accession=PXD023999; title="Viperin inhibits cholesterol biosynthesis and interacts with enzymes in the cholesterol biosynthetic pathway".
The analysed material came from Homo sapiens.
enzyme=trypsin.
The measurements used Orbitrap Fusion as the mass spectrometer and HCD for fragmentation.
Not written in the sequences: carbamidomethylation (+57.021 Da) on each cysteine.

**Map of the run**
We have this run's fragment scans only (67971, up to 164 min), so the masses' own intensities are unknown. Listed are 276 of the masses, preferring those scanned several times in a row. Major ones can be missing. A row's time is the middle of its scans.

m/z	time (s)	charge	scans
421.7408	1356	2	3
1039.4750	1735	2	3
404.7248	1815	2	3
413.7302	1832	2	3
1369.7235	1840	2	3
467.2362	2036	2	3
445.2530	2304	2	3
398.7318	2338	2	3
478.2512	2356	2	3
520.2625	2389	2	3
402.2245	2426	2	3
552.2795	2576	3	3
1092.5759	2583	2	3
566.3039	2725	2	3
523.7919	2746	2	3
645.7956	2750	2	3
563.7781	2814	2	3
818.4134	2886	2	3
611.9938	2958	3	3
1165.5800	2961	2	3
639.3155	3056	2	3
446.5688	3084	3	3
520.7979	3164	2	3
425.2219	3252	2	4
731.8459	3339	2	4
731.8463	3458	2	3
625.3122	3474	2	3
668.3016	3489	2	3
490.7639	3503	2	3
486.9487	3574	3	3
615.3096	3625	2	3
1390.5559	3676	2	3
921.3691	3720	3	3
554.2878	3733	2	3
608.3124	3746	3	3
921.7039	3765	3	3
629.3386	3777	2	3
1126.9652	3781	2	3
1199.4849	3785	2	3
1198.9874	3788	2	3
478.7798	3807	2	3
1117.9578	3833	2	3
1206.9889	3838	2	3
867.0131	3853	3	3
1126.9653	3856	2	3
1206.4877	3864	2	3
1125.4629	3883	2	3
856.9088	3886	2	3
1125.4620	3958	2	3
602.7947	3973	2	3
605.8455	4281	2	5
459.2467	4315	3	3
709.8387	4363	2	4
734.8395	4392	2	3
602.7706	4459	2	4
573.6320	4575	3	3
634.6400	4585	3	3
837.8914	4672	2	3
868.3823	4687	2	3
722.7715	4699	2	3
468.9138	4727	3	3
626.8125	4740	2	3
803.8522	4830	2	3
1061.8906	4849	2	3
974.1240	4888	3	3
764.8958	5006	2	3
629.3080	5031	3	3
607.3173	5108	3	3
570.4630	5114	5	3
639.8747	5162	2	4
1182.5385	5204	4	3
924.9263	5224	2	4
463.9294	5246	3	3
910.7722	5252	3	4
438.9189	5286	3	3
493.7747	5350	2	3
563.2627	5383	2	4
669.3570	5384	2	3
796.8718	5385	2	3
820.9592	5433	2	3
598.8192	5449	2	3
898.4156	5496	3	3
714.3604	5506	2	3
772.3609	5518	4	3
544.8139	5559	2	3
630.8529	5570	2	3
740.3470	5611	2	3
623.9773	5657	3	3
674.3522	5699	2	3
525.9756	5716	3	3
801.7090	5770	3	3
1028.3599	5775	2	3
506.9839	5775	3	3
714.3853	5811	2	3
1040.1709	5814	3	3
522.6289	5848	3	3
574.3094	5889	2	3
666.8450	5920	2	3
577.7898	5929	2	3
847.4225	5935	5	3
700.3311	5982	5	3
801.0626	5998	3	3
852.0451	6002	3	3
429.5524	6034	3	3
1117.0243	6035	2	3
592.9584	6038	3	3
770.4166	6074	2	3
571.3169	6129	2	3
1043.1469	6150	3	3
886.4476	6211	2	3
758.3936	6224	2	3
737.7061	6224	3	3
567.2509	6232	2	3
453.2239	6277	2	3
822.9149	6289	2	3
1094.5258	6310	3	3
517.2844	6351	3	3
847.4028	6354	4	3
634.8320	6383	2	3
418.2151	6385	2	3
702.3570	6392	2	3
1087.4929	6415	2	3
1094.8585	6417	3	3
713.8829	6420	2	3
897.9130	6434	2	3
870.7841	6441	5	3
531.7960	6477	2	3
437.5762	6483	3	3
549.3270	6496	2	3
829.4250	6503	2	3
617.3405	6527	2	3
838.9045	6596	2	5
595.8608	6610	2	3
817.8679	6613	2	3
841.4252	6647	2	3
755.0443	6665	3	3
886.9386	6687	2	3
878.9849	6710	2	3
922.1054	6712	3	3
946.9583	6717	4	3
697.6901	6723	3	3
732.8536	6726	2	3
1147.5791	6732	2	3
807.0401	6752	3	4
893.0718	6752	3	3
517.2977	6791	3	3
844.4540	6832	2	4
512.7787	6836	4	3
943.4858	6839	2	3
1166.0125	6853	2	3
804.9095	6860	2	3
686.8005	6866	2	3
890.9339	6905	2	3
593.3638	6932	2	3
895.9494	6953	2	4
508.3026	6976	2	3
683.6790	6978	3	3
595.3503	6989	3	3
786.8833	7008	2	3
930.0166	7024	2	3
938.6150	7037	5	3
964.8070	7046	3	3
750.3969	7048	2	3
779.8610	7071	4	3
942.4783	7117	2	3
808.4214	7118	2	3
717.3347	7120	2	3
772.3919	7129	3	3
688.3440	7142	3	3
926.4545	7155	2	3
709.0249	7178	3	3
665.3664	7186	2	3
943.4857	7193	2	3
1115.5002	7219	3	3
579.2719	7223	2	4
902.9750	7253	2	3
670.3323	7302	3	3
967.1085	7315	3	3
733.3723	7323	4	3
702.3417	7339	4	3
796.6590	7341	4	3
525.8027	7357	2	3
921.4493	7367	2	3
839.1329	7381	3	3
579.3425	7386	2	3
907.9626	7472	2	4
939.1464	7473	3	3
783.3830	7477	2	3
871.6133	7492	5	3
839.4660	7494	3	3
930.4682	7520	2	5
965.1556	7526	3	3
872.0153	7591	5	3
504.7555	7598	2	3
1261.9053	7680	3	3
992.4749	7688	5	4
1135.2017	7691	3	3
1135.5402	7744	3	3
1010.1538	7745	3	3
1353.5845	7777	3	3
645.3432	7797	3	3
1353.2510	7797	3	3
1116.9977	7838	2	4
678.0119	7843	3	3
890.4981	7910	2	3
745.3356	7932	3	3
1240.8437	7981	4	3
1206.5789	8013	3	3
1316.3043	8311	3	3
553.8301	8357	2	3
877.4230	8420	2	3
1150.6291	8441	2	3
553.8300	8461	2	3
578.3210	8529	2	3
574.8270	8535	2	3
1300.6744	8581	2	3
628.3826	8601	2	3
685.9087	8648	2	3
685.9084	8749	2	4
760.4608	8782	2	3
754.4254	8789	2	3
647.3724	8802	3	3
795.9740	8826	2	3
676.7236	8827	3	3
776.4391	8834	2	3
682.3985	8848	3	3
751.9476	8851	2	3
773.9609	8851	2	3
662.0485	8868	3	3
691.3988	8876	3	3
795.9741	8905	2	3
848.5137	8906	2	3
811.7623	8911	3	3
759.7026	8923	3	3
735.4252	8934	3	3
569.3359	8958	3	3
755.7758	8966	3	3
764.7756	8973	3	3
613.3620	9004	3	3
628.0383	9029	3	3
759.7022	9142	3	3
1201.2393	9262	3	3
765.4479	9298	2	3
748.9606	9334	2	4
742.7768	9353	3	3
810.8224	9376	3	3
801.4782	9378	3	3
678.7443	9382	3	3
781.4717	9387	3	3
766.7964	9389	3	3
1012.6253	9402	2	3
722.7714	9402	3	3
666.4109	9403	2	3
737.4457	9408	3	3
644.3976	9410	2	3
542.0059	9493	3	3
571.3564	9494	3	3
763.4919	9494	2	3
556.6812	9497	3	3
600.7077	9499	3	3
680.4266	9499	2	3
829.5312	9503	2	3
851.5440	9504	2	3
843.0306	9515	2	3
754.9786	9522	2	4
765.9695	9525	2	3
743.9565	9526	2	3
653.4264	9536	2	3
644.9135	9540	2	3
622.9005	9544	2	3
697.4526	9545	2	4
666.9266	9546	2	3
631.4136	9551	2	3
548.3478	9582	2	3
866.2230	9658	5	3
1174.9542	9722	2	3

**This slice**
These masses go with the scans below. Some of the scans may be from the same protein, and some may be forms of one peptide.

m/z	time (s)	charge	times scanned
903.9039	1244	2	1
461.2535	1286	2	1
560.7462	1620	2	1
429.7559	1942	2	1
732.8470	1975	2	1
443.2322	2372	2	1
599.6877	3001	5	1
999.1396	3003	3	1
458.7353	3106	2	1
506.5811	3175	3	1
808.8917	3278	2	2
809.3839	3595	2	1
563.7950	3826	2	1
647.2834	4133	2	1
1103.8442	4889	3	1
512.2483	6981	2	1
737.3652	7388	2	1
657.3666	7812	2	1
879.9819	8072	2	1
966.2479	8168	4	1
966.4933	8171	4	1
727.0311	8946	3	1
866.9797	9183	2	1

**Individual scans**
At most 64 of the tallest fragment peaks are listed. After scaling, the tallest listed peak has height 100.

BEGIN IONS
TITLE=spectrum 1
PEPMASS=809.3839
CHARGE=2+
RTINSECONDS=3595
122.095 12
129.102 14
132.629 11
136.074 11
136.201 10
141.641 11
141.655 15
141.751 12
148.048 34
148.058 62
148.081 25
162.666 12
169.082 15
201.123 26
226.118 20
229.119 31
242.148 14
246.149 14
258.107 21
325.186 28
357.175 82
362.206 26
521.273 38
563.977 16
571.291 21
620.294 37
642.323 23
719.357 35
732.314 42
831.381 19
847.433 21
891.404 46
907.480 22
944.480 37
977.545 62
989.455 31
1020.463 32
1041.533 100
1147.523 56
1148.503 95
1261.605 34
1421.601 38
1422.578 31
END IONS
Call: VEQLGAEGN[Deamidated]VEESQK
Probability: 95%
Protein: Putative RNA-binding protein Luc7-like 2 (LUC7L2, Q9Y383)
Ion assignments:
  129.102 y1-H2O+
  201.123 a2+
  229.119 b2+
  258.107 internal-GAE
  357.175 b3+
  362.206 y3+
  620.294 y5+
  719.357 y6+
  891.404 y8+
  1020.463 y9+
  1148.503 y11+
  1261.605 y12+

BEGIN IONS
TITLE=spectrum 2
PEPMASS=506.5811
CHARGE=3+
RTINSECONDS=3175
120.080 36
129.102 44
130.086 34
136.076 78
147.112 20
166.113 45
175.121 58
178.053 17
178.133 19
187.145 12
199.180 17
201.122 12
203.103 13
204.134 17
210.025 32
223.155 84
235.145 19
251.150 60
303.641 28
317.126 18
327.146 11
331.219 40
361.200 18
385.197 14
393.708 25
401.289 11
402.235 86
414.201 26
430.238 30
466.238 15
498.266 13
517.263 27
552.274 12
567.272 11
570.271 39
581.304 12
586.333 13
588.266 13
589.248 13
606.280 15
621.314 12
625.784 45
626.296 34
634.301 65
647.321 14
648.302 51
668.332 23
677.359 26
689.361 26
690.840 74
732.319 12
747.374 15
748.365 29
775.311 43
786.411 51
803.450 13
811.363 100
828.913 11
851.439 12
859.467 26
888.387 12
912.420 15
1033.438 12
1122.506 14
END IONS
Call: HLQSFIADCDRR
Probability: 99%
Protein: Putative RNA-binding protein Luc7-like 2 (LUC7L2, Q9Y383)
Ion assignments:
  120.080 imm. F
  166.113 y2++
  175.121 y1+
  223.155 a2+
  251.150 b2+
  303.641 y4++
  331.219 y2+
  361.200 b3-H2O+
  466.238 b4+
  570.271 y9++
  588.266 y4-H2O+
  589.248 y4-NH3+
  606.280 y4+
  625.784 y10-NH3++
  634.301 y10++
  690.840 y11++
  775.311 y6-NH3+
  888.387 y7-NH3+
  1122.506 y9-NH3+

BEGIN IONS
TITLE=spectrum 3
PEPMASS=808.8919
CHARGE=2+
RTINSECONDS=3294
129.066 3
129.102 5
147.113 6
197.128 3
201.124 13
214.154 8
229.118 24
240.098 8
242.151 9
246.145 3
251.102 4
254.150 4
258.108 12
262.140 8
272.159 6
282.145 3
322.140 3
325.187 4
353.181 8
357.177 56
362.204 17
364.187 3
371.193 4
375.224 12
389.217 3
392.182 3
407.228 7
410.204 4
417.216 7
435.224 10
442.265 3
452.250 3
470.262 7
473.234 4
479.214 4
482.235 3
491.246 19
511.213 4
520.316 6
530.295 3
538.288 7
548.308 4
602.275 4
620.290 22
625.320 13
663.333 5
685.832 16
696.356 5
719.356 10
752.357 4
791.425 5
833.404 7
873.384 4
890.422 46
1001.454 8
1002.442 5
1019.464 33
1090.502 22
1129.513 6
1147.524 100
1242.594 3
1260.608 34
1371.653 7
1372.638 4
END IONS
Against scan 1, the neutral mass is about 0.98 Da lighter. Recurring here: that scan's b2+, b3+, y3+, y5+ and y6+. Shifted by that mass: scan 1's y8+ to 890.422, y9+ to 1019.464, y11+ to 1147.524, y12+ to 1260.608.
Call: VEQLGAEGNVEESQK
Probability: 99%
Protein: Putative RNA-binding protein Luc7-like 2 (LUC7L2, Q9Y383)
Ion assignments:
  129.066 internal-GA
  129.102 y1-H2O+
  147.113 y1+
  201.124 a2+
  214.154 internal-QL-CO
  229.118 b2+
  240.098 internal-EQ-H2O
  242.151 internal-QL
  258.108 internal-EQ
  353.181 internal-EQL-H2O
  357.177 b3+
  362.204 y3+
  371.193 internal-EQL
  442.265 a4+
  452.250 b4-H2O+
  470.262 b4+
  473.234 y4-H2O+
  491.246 y4+
  602.275 y5-H2O+
  620.290 y5+
  685.832 y13-H2O++
  719.356 y6+
  833.404 y7+
  890.422 y8+
  1001.454 y9-H2O+
  1002.442 y9-NH3+
  1019.464 y9+
  1090.502 y10+
  1129.513 y11-H2O+
  1147.524 y11+
  1242.594 y12-H2O+
  1260.608 y12+

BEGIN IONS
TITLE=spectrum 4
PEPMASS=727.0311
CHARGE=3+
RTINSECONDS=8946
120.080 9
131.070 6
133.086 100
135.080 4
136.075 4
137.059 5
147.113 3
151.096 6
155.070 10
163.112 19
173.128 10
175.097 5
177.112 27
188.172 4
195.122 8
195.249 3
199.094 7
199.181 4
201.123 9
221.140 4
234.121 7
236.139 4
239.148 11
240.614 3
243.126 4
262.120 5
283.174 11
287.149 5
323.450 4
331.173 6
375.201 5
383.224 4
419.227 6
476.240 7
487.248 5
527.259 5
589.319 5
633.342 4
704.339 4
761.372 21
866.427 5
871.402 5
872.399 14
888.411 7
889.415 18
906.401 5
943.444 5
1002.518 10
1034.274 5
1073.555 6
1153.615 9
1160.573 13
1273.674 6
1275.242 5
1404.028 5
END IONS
Call: NFDSLESLISAIQGDIEEAK
Probability: 99%
Protein: Riboflavin kinase (RFK, Q969G6)
Ion assignments:
  120.080 imm. F
  147.113 y1+
  201.123 y2-NH3+
  234.121 a2+
  262.120 b2+
  476.240 y4+
  589.319 y5+
  704.339 y6+
  761.372 y7+
  872.399 y8-NH3+
  888.411 b8-H2O+
  889.415 y8+
  1002.518 y9+
  1073.555 y10+
  1160.573 y11+
  1273.674 y12+

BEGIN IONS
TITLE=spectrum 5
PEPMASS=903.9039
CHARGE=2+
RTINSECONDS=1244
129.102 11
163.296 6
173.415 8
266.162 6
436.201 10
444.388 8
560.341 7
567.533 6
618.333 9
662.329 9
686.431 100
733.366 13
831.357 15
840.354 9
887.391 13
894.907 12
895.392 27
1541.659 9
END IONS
Call: HKSEEHNDKEHSSDK
Probability: 60%
Protein: Arginine/serine-rich coiled-coil protein 2 (RSRC2, Q7L4I2), if the peptide is right
Ion assignments:
  129.102 y1-H2O+
  266.162 b2+
  436.201 y4+
  894.907 precursor-H2O++
  895.392 precursor-NH3++
  1541.659 y13+

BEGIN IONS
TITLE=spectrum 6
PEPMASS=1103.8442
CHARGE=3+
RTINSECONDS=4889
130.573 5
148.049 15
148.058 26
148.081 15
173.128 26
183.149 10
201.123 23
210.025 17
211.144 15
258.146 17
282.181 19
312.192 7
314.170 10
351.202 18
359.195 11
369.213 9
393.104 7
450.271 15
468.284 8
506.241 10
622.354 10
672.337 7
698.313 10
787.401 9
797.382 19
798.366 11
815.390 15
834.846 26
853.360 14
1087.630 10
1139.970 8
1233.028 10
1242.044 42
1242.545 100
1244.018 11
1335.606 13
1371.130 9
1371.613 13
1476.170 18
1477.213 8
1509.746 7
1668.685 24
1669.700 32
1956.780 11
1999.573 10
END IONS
Call: TVGTPIASVPGSTN[Deamidated]TGTVPGSEKDSDSMETEEK
Probability: 70%
Protein: 26S proteasome non-ATPase regulatory subunit 1 (PSMD1, Q99460), if the peptide is right
Ion assignments:
  173.128 a2+
  201.123 b2+
  258.146 b3+
  282.181 internal-PIA
  312.192 internal-TPI
  359.195 b4+
  369.213 internal-GTPI
  468.284 internal-PIASV
  506.241 y4+
  622.354 b7-H2O+
  834.846 y15++
  853.360 y7+
  1242.545 y24++
  1335.606 y26++
  1476.170 y29++
  1668.685 y15+
  1669.700 y15+ isotope

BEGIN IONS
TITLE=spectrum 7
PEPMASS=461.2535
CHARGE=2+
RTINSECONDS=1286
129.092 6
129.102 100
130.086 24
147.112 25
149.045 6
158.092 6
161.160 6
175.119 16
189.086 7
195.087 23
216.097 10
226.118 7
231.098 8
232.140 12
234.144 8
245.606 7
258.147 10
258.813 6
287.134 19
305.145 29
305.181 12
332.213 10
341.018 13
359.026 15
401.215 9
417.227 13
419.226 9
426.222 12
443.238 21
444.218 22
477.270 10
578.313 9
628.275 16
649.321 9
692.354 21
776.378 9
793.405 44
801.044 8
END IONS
Call: KTNTTASAK
Probability: 99%
Protein: Treacle protein (TCOF1, Q13428)
Ion assignments:
  129.102 y1-H2O+
  130.086 y1-NH3+
  147.112 y1+
  305.181 y3+
  477.270 y5+
  578.313 y6+
  692.354 y7+
  776.378 y8-NH3+
  793.405 y8+

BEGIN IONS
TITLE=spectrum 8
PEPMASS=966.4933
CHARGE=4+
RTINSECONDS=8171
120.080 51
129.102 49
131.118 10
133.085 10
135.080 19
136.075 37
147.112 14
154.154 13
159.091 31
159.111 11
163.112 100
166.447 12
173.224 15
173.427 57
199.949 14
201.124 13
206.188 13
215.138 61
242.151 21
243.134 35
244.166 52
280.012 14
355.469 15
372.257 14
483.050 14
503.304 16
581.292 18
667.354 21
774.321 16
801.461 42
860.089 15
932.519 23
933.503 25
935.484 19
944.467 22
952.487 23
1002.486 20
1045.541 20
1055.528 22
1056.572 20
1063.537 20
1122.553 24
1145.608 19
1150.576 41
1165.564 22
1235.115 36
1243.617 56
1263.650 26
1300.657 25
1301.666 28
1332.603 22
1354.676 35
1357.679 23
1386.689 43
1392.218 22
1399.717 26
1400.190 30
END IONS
Call: EIIQDVTLHDLDVAN[Deamidated]ARPQGGQDILSMMGQLMKPK
Probability: 45%
Close rivals: EIIQDVTLHDLDVANARPQ[Deamidated]GGQDILSMMGQLMKPK, 15%; EIIQDVTLHDLDVANARPQGGQ[Deamidated]DILSMMGQLMKPK, 10%; EIIQDVTLHDLDVANARPQGGQDILSMMGQLMKPK as its M+1 isotope, 5%
Protein: RuvB-like 1 (RUVBL1, Q9Y265), if the peptide is right
Ion assignments for the first candidate:
  129.102 y1-H2O+
  147.112 y1+
  215.138 a2+
  243.134 b2+
  244.166 y2+
  372.257 y3+
  503.304 y4+
  581.292 b5-H2O+
  801.461 y7+
  932.519 y8+
  944.467 b17-NH3++
  1063.537 y9+
  1122.553 b21++
  1150.576 y10+
  1235.115 b23-H2O++
  1263.650 y11+
  1300.657 b24++
  1392.218 b26-NH3++

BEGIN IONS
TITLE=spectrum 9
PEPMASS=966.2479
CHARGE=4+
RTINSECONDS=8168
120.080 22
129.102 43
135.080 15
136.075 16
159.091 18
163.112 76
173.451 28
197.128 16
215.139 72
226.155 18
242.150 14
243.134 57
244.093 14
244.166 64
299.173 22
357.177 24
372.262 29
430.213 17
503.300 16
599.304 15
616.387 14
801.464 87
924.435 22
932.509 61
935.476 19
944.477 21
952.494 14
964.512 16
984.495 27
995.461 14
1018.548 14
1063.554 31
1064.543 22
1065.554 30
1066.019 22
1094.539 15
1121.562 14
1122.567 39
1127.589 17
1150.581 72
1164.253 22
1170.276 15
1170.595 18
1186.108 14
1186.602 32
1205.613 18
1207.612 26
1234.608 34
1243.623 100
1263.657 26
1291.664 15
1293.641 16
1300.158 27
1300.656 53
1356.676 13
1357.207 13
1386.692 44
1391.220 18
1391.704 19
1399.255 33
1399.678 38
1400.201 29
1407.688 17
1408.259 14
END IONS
Call: EIIQDVTLHDLDVANARPQGGQDILSMMGQLMKPK
Probability: 90%
Protein: RuvB-like 1 (RUVBL1, Q9Y265)
Ion assignments:
  129.102 y1-H2O+
  215.139 a2+
  226.155 y2-H2O+
  242.150 internal-IQ
  243.134 b2+
  244.093 internal-QD
  244.166 y2+
  299.173 internal-GQL
  357.177 internal-IQD
  372.262 y3+
  430.213 internal-MGQL
  503.300 y4+
  599.304 b5+
  616.387 y5+
  801.464 y7+
  932.509 y8+
  952.494 b17++
  1063.554 y9+
  1150.581 y10+
  1164.253 b32+++
  1186.108 b22++
  1186.602 b22++ isotope
  1234.608 b23-H2O++
  1243.623 b23++
  1263.657 y11+
  1291.664 b24-NH3++
  1300.158 b24++
  1300.656 b24++ isotope
  1391.220 b26-H2O++
  1391.704 b26-NH3++
  1400.201 b26++

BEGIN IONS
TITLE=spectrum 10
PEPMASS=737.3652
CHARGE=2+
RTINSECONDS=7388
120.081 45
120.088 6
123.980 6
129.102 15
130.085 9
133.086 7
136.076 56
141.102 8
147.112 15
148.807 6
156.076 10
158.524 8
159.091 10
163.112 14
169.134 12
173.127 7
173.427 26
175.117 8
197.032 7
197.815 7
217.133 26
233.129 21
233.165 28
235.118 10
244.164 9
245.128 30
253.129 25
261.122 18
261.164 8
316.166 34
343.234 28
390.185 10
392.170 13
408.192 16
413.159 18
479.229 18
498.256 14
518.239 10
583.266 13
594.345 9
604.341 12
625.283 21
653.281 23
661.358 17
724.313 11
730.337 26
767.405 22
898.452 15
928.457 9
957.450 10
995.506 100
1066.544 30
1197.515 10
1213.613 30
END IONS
Call: YPFAPMYGGFPVK
Probability: 99%
Protein: DGAT1/2-independent enzyme synthesizing storage lipids (TMEM68, Q96MH6)
Ion assignments:
  120.081 imm. F
  129.102 y1-H2O+
  130.085 y1-NH3+
  136.076 imm. Y
  147.112 y1+
  217.133 internal-PF-CO
  233.129 a2+
  245.128 internal-PF
  261.122 b2+
  316.166 internal-PFA
  343.234 y3+
  390.185 b3-H2O+
  408.192 b3+
  479.229 b4+
  498.256 y9++
  604.341 y6+
  767.405 y7+
  898.452 y8+
  995.506 y9+
  1066.544 y10+
  1213.613 y11+

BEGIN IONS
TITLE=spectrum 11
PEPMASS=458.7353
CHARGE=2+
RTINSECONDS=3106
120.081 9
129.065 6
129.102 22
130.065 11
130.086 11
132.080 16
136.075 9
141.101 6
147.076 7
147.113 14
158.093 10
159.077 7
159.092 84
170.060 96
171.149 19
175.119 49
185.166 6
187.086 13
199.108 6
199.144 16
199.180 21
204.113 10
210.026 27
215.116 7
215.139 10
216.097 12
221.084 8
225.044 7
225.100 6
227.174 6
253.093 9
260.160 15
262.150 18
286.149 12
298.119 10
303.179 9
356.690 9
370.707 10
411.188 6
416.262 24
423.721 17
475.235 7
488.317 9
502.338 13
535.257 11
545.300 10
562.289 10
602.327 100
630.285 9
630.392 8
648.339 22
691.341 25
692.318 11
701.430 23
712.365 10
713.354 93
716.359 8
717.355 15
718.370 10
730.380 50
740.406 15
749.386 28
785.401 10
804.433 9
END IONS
Call: WQGELQR
Probability: 99%
Protein: General transcription factor 3C polypeptide 1 (GTF3C1, Q12789)
Ion assignments:
  158.093 y1-NH3+
  159.092 imm. W
  175.119 y1+
  286.149 y2-NH3+
  298.119 b2-NH3+
  303.179 y2+
  356.690 y6-H2O++
  416.262 y3+
  545.300 y4+
  602.327 y5+
  712.365 y6-H2O+
  713.354 y6-NH3+
  730.380 y6+

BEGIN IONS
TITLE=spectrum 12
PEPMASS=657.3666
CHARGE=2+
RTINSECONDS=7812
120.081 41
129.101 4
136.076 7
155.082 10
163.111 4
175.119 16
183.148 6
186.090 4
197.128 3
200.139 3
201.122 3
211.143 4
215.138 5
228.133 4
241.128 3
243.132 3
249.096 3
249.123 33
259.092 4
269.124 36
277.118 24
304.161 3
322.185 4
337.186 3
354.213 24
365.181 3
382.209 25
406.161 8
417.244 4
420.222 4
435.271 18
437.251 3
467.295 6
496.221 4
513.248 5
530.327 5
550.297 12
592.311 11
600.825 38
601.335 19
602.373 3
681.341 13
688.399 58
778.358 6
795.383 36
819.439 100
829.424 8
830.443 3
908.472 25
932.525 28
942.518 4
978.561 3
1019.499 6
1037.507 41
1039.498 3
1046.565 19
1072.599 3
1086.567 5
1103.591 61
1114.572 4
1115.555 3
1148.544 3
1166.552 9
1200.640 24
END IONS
Call: IPGNIMSALLER
Probability: 99%
Protein: DGAT1/2-independent enzyme synthesizing storage lipids (TMEM68, Q96MH6)
Ion assignments:
  155.082 internal-PG
  175.119 y1+
  183.148 a2+
  200.139 internal-NI-CO
  211.143 b2+
  215.138 internal-LE-CO
  228.133 internal-NI
  243.132 internal-LE
  269.124 internal-PGN
  304.161 y2+
  354.213 a4+
  365.181 b4-NH3+
  382.209 b4+
  417.244 y3+
  513.248 internal-PGNIM
  530.327 y4+
  592.311 y11-NH3++
  600.825 y11++
  688.399 y6+
  819.439 y7+
  932.525 y8+
  1046.565 y9+
  1086.567 y10-NH3+
  1103.591 y10+
  1200.640 y11+
Probably co-isolated: FEELNMDLFR, 2+, precursor 657.31. Ions: b2+ 277.118, y2+ 322.185, b3+ 406.161, y3+ 435.271, y4+ 550.297, y5+ 681.341, y6+ 795.383, y7+ 908.472, y8+ 1037.507, y9+ 1166.552

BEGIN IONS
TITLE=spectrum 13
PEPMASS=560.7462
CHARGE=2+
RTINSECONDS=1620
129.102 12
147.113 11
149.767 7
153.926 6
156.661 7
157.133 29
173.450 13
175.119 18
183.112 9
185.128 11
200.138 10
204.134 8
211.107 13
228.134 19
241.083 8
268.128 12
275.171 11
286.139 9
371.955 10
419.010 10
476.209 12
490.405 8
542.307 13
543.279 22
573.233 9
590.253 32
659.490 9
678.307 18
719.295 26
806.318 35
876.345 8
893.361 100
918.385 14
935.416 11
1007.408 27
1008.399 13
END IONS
Call: LNSSENGEDR
Probability: 99%
Protein: Arginine/serine-rich coiled-coil protein 2 (RSRC2, Q7L4I2)
Ion assignments:
  175.119 y1+
  200.138 a2+
  211.107 b2-NH3+
  228.134 b2+
  476.209 y4+
  590.253 y5+
  719.295 y6+
  893.361 y8+
  1007.408 y9+

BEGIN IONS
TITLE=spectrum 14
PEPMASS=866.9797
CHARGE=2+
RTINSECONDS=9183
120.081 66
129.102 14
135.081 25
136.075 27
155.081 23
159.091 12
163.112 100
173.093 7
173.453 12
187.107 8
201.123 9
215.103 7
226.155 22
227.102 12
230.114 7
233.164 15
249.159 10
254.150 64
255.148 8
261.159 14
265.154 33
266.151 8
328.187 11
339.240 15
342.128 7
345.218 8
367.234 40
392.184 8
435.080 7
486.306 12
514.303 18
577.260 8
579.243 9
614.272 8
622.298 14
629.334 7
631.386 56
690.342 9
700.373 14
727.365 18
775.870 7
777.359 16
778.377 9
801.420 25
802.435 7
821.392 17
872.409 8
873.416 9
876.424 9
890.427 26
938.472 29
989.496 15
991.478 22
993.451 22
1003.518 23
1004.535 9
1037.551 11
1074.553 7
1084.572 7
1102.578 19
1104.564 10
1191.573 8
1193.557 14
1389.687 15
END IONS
Call: YIDQGIAELVPGVLFV
Probability: 90%
Protein: RuvB-like 1 (RUVBL1, Q9Y265)
Ion assignments:
  120.081 imm. F
  136.075 imm. Y
  249.159 a2+
  254.150 internal-VPG
  265.154 y2+
  367.234 internal-LVPG
  392.184 b3+
  514.303 internal-PGVLF
  577.260 b5+
  631.386 y6+
  690.342 b6+
  872.409 b8-H2O+
  873.416 b8-NH3+
  890.427 b8+
  1003.518 b9+
  1084.572 b10-H2O+
  1102.578 b10+

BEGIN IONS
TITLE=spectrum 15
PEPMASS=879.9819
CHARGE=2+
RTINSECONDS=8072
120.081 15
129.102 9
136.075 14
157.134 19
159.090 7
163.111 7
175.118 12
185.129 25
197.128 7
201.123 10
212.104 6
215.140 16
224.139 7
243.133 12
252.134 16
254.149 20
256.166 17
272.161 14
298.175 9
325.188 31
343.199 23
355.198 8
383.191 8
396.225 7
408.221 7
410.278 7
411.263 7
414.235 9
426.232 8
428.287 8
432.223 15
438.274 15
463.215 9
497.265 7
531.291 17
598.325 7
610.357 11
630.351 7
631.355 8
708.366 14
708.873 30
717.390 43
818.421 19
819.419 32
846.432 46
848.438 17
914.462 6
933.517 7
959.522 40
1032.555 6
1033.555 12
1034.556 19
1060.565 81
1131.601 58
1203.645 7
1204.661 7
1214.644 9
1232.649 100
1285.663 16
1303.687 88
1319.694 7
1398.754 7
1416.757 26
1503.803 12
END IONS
Call: ALASLATATLESVVQER
Probability: 99%
Protein: DNA-directed RNA polymerase III subunit RPC3 (POLR3C, Q9BUI4)
Ion assignments:
  157.134 a2+
  175.118 y1+
  185.129 b2+
  197.128 internal-TL-H2O
  201.123 internal-SL
  215.140 internal-TL
  243.133 internal-LE
  254.149 internal-LAS-H2O
  256.166 b3+
  272.161 internal-LAS
  325.188 b4-H2O+
  343.199 b4+
  414.235 internal-SVVQ
  432.223 y3+
  438.274 b5-H2O+
  531.291 y4+
  610.357 b7-H2O+
  717.390 y6+
  846.432 y7+
  959.522 y8+
  1060.565 y9+
  1131.601 y10+
  1214.644 y11-H2O+
  1232.649 y11+
  1303.687 y12+
  1398.754 y13-H2O+
  1503.803 y14+

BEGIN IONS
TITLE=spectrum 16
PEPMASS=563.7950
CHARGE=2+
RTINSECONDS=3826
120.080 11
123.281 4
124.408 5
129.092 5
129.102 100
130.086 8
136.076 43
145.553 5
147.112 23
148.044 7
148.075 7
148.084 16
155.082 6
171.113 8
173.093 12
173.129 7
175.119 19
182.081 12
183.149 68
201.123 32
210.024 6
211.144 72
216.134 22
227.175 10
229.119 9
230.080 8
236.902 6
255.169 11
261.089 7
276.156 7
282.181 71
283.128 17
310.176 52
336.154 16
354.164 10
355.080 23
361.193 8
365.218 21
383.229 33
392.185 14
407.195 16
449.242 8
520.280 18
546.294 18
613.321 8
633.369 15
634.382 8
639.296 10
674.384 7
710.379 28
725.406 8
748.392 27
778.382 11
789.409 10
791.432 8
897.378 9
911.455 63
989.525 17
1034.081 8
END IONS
Call: SKYDILMEK
Probability: 99%
Protein: General transcription factor 3C polypeptide 1 (GTF3C1, Q12789)
Ion assignments:
  129.102 y1-H2O+
  130.086 y1-NH3+
  136.076 imm. Y
  147.112 y1+
  216.134 b2+
  276.156 y2+
  361.193 b3-H2O+
  392.185 internal-YDI
  407.195 y3+
  520.280 y4+
  633.369 y5+
  748.392 y6+
  911.455 y7+

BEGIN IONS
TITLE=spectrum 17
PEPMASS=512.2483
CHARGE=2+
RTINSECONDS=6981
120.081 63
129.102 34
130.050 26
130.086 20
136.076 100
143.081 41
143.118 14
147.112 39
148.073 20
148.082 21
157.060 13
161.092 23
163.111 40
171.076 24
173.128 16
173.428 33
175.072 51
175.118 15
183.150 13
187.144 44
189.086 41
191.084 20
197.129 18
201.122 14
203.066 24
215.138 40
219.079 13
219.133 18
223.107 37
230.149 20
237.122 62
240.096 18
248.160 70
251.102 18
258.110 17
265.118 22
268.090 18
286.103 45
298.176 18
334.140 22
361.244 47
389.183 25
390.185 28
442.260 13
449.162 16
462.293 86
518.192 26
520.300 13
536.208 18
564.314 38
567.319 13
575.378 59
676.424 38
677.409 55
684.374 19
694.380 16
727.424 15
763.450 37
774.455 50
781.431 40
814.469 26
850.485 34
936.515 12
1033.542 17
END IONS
Call: unassigned

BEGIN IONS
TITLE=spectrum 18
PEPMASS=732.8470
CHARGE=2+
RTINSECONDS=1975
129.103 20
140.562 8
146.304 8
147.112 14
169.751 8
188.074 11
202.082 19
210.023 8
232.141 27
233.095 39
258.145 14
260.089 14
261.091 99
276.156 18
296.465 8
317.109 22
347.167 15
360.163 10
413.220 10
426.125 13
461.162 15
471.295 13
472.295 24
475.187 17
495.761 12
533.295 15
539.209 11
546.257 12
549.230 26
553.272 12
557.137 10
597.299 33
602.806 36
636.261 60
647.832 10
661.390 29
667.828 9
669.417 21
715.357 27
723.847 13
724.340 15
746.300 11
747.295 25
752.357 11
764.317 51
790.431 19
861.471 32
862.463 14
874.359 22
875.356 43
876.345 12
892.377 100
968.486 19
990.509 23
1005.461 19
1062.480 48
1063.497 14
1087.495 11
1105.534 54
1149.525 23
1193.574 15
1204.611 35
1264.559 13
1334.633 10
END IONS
Call: MEVDEAEKKEEK
Probability: 99%
Protein: 26S proteasome non-ATPase regulatory subunit 1 (PSMD1, Q99460)
Ion assignments:
  129.103 y1-H2O+
  147.112 y1+
  233.095 a2+
  258.145 y2-H2O+
  261.091 b2+
  276.156 y2+
  360.163 b3+
  475.187 b4+
  495.761 y8++
  533.295 y4+
  553.272 y9++
  602.806 y10++
  661.390 y5+
  723.847 precursor-H2O++
  724.340 precursor-NH3++
  790.431 y6+
  861.471 y7+
  990.509 y8+
  1105.534 y9+
  1204.611 y10+

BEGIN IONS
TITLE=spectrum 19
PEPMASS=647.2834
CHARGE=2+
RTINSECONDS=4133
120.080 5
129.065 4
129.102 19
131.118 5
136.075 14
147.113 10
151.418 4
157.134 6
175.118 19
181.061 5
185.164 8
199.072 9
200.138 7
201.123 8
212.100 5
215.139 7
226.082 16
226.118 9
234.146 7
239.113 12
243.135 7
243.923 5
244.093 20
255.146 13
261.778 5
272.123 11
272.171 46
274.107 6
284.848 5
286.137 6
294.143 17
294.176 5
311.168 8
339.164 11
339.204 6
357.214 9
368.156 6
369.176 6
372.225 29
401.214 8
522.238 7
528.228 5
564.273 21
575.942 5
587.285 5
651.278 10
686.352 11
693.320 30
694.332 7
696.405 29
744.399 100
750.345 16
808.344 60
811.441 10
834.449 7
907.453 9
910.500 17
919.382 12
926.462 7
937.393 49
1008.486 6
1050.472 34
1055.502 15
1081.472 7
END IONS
Call: ENLEDEYEPR
Probability: 99%
Protein: DNA primase large subunit (PRIM2, P49643)
Ion assignments:
  136.075 imm. Y
  175.118 y1+
  226.082 b2-H2O+
  244.093 b2+
  255.146 y2-NH3+
  272.171 y2+
  339.164 b3-H2O+
  401.214 y3+
  564.273 y4+
  693.320 y5+
  808.344 y6+
  919.382 y7-H2O+
  937.393 y7+
  1050.472 y8+
Probably co-isolated: EAAIVDPVQPQK, 2+, precursor 647.85. Ions: y1+ 147.113, b3+ 272.123, y3+ 372.225, y6+ 696.405, y8+ 910.500

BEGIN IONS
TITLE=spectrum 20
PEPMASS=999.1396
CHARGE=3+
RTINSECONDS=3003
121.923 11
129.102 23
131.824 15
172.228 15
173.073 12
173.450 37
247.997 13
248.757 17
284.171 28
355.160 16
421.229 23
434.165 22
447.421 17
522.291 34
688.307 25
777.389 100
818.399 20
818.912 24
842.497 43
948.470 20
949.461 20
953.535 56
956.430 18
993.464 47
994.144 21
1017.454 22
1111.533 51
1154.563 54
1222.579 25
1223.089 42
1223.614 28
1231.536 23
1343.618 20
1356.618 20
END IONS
Call: NSSYVHGGVDASGKPQEAVYGQNDIHHK as its M+1 isotope
Probability: 70%
Close rivals: NSSYVHGGVDASGKPQ[Deamidated]EAVYGQNDIHHK, 10%
Either deamidation, or the instrument picked a heavier isotope.
Protein: Ras GTPase-activating protein-binding protein 2 (G3BP2, Q9UN86), if the peptide is right
Ion assignments for the first candidate:
  129.102 y1-H2O+
  284.171 y2+
  355.160 internal-PQE
  421.229 y3+
  434.165 b4-H2O+
  688.307 b6+
  818.399 y14++
  948.470 y8+
  1111.533 y9+
  1222.579 y23++
  1223.089 y23++ isotope
  1231.536 b13+

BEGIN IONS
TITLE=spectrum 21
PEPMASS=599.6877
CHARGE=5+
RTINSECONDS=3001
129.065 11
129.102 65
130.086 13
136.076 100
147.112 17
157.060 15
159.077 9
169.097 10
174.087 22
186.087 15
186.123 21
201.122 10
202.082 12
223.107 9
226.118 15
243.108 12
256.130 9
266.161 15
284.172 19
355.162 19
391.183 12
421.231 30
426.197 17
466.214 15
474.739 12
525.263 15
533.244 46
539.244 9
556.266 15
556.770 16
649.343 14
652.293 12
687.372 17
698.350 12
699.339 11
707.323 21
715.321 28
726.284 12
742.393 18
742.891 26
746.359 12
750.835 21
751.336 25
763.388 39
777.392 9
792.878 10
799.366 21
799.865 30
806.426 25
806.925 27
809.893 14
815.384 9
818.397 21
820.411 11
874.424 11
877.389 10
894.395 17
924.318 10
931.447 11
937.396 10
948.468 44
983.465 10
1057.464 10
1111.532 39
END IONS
Call: NSSYVHGGVDASGKPQEAVYGQNDIHHK
Probability: 90%
Protein: Ras GTPase-activating protein-binding protein 2 (G3BP2, Q9UN86)
Ion assignments:
  129.102 y1-H2O+
  130.086 y1-NH3+
  136.076 imm. Y
  147.112 y1+
  159.077 internal-AS
  174.087 a2+
  186.087 internal-GQ
  186.123 internal-GK
  202.082 b2+
  226.118 internal-PQ
  243.108 internal-QN
  266.161 y2-H2O+
  284.172 y2+
  355.162 internal-PQE
  421.231 y3+
  426.197 internal-PQEA
  474.739 y8++
  533.244 b5-H2O+
  556.266 y9++
  556.770 y9++ isotope
  649.343 y5+
  746.359 y6-NH3+
  763.388 y6+
  792.878 b16++
  809.893 y14-NH3++
  815.384 y23+++
  818.397 y14++
  874.424 y7-NH3+
  931.447 y8-NH3+
  948.468 y8+
  1111.532 y9+

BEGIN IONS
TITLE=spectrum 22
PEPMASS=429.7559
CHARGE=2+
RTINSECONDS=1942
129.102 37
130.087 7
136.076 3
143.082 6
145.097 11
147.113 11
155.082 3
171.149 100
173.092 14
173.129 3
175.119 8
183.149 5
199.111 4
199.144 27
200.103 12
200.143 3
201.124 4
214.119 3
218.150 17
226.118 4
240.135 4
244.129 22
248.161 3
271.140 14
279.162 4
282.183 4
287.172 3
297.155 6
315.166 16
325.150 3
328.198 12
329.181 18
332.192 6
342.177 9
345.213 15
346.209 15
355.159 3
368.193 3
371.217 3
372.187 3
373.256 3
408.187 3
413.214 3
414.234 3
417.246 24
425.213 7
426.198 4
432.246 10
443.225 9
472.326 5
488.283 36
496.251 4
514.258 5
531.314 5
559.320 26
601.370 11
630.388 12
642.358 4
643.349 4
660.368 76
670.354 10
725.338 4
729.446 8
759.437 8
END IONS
Call: VVTAAAQAK
Probability: 99%
Protein: Treacle protein (TCOF1, Q13428)
Ion assignments:
  129.102 y1-H2O+
  130.087 y1-NH3+
  143.082 internal-AA
  145.097 internal-TA-CO
  147.113 y1+
  155.082 internal-TA-H2O
  171.149 a2+
  173.092 internal-TA
  199.144 b2+
  200.103 internal-AQ
  201.124 y2-NH3+
  214.119 internal-AAA
  218.150 y2+
  226.118 internal-TAA-H2O
  244.129 internal-TAA
  271.140 internal-AAQ
  282.183 b3-H2O+
  315.166 internal-TAAA
  328.198 y3-H2O+
  329.181 y3-NH3+
  342.177 internal-AAAQ
  346.209 y3+
  371.217 y8-H2O++
  417.246 y4+
  488.283 y5+
  559.320 y6+
  642.358 y7-H2O+
  660.368 y7+
  759.437 y8+
Probably co-isolated: KVVVSPTK, 2+, precursor 429.28. Ions: y2+ 248.161, y3+ 345.213, y4+ 432.246, y5+ 531.314, y7+ 729.446

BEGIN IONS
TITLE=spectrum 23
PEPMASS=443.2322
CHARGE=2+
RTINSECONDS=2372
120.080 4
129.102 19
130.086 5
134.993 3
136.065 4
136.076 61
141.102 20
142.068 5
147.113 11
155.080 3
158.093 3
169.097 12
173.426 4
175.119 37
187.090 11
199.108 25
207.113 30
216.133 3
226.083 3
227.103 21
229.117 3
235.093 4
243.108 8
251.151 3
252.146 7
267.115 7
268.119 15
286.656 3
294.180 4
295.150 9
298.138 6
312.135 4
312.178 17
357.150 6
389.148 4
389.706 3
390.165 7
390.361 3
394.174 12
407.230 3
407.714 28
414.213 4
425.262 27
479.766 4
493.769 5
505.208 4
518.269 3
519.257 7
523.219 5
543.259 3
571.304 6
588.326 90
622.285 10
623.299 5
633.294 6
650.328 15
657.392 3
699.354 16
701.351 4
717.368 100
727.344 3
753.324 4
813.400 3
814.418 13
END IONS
Call: APEYLHR
Probability: 99%
Protein: Ras GTPase-activating protein-binding protein 2 (G3BP2, Q9UN86)
Ion assignments:
  136.076 imm. Y
  141.102 a2+
  158.093 y1-NH3+
  169.097 b2+
  175.119 y1+
  199.108 internal-PE-CO
  227.103 internal-PE
  251.151 internal-LH
  295.150 y2-NH3+
  298.138 b3+
  312.178 y2+
  390.165 internal-PEY
  407.714 y6++
  414.213 internal-YLH
  425.262 y3+
  543.259 internal-EYLH
  571.304 y4-NH3+
  588.326 y4+
  699.354 y5-H2O+
  717.368 y5+
  814.418 y6+

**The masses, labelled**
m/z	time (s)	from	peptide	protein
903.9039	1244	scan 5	HKSEEHNDKEHSSDK (uncertain)	RSRC2, if the peptide is right
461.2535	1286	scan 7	KTNTTASAK	TCOF1
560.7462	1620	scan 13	LNSSENGEDR	RSRC2
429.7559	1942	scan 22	VVTAAAQAK	TCOF1
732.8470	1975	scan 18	MEVDEAEKKEEK	PSMD1
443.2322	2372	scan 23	APEYLHR	G3BP2
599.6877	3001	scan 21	NSSYVHGGVDASGKPQEAVYGQNDIHHK	G3BP2
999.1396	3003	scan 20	NSSYVHGGVDASGKPQEAVYGQNDIHHK as its M+1 isotope (uncertain)	G3BP2, if the peptide is right
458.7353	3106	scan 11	WQGELQR	GTF3C1
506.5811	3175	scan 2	HLQSFIADCDRR	LUC7L2
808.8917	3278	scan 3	VEQLGAEGNVEESQK	LUC7L2
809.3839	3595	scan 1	VEQLGAEGN[Deamidated]VEESQK	LUC7L2
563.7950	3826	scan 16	SKYDILMEK	GTF3C1
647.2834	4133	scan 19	ENLEDEYEPR	PRIM2
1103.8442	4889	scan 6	TVGTPIASVPGSTN[Deamidated]TGTVPGSEKDSDSMETEEK (uncertain)	PSMD1, if the peptide is right
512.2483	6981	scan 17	no label	-
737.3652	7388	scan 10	YPFAPMYGGFPVK	TMEM68
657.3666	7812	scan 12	IPGNIMSALLER	TMEM68
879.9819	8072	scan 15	ALASLATATLESVVQER	POLR3C
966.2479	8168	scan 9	EIIQDVTLHDLDVANARPQGGQDILSMMGQLMKPK	RUVBL1
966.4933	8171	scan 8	EIIQDVTLHDLDVAN[Deamidated]ARPQGGQDILSMMGQLMKPK (only a guess)	RUVBL1, if the peptide is right
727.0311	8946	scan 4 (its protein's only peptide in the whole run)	NFDSLESLISAIQGDIEEAK	RFK (rests on one peptide)
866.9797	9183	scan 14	YIDQGIAELVPGVLFV	RUVBL1

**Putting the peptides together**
- Scans 1, 2 and 3: 2 peptides of Putative RNA-binding protein Luc7-like 2 (LUC7L2, Q9Y383). These scans cover residues 89-100 and 140-154 of its 392 residues.
- Scans 7 and 22: 2 peptides of Treacle protein (TCOF1, Q13428). These scans cover residues 647-655 and 812-820 of its 1488 residues.
- Scans 9 and 14: 2 peptides of RuvB-like 1 (RUVBL1, Q9Y265). These scans cover residues 233-267 and 286-301 of its 456 residues. Scan 8 may belong here too.
- Scans 10 and 12: 2 peptides of DGAT1/2-independent enzyme synthesizing storage lipids (TMEM68, Q96MH6). These scans cover residues 261-273 and 311-322 of its 324 residues.
- Scans 11 and 16: 2 peptides of General transcription factor 3C polypeptide 1 (GTF3C1, Q12789). These scans cover residues 189-195 and 253-261 of its 2109 residues.
- Scans 21 and 23: 2 peptides of Ras GTPase-activating protein-binding protein 2 (G3BP2, Q9UN86). These scans cover residues 26-32 and 37-64 of its 482 residues. Scan 20 may belong here too.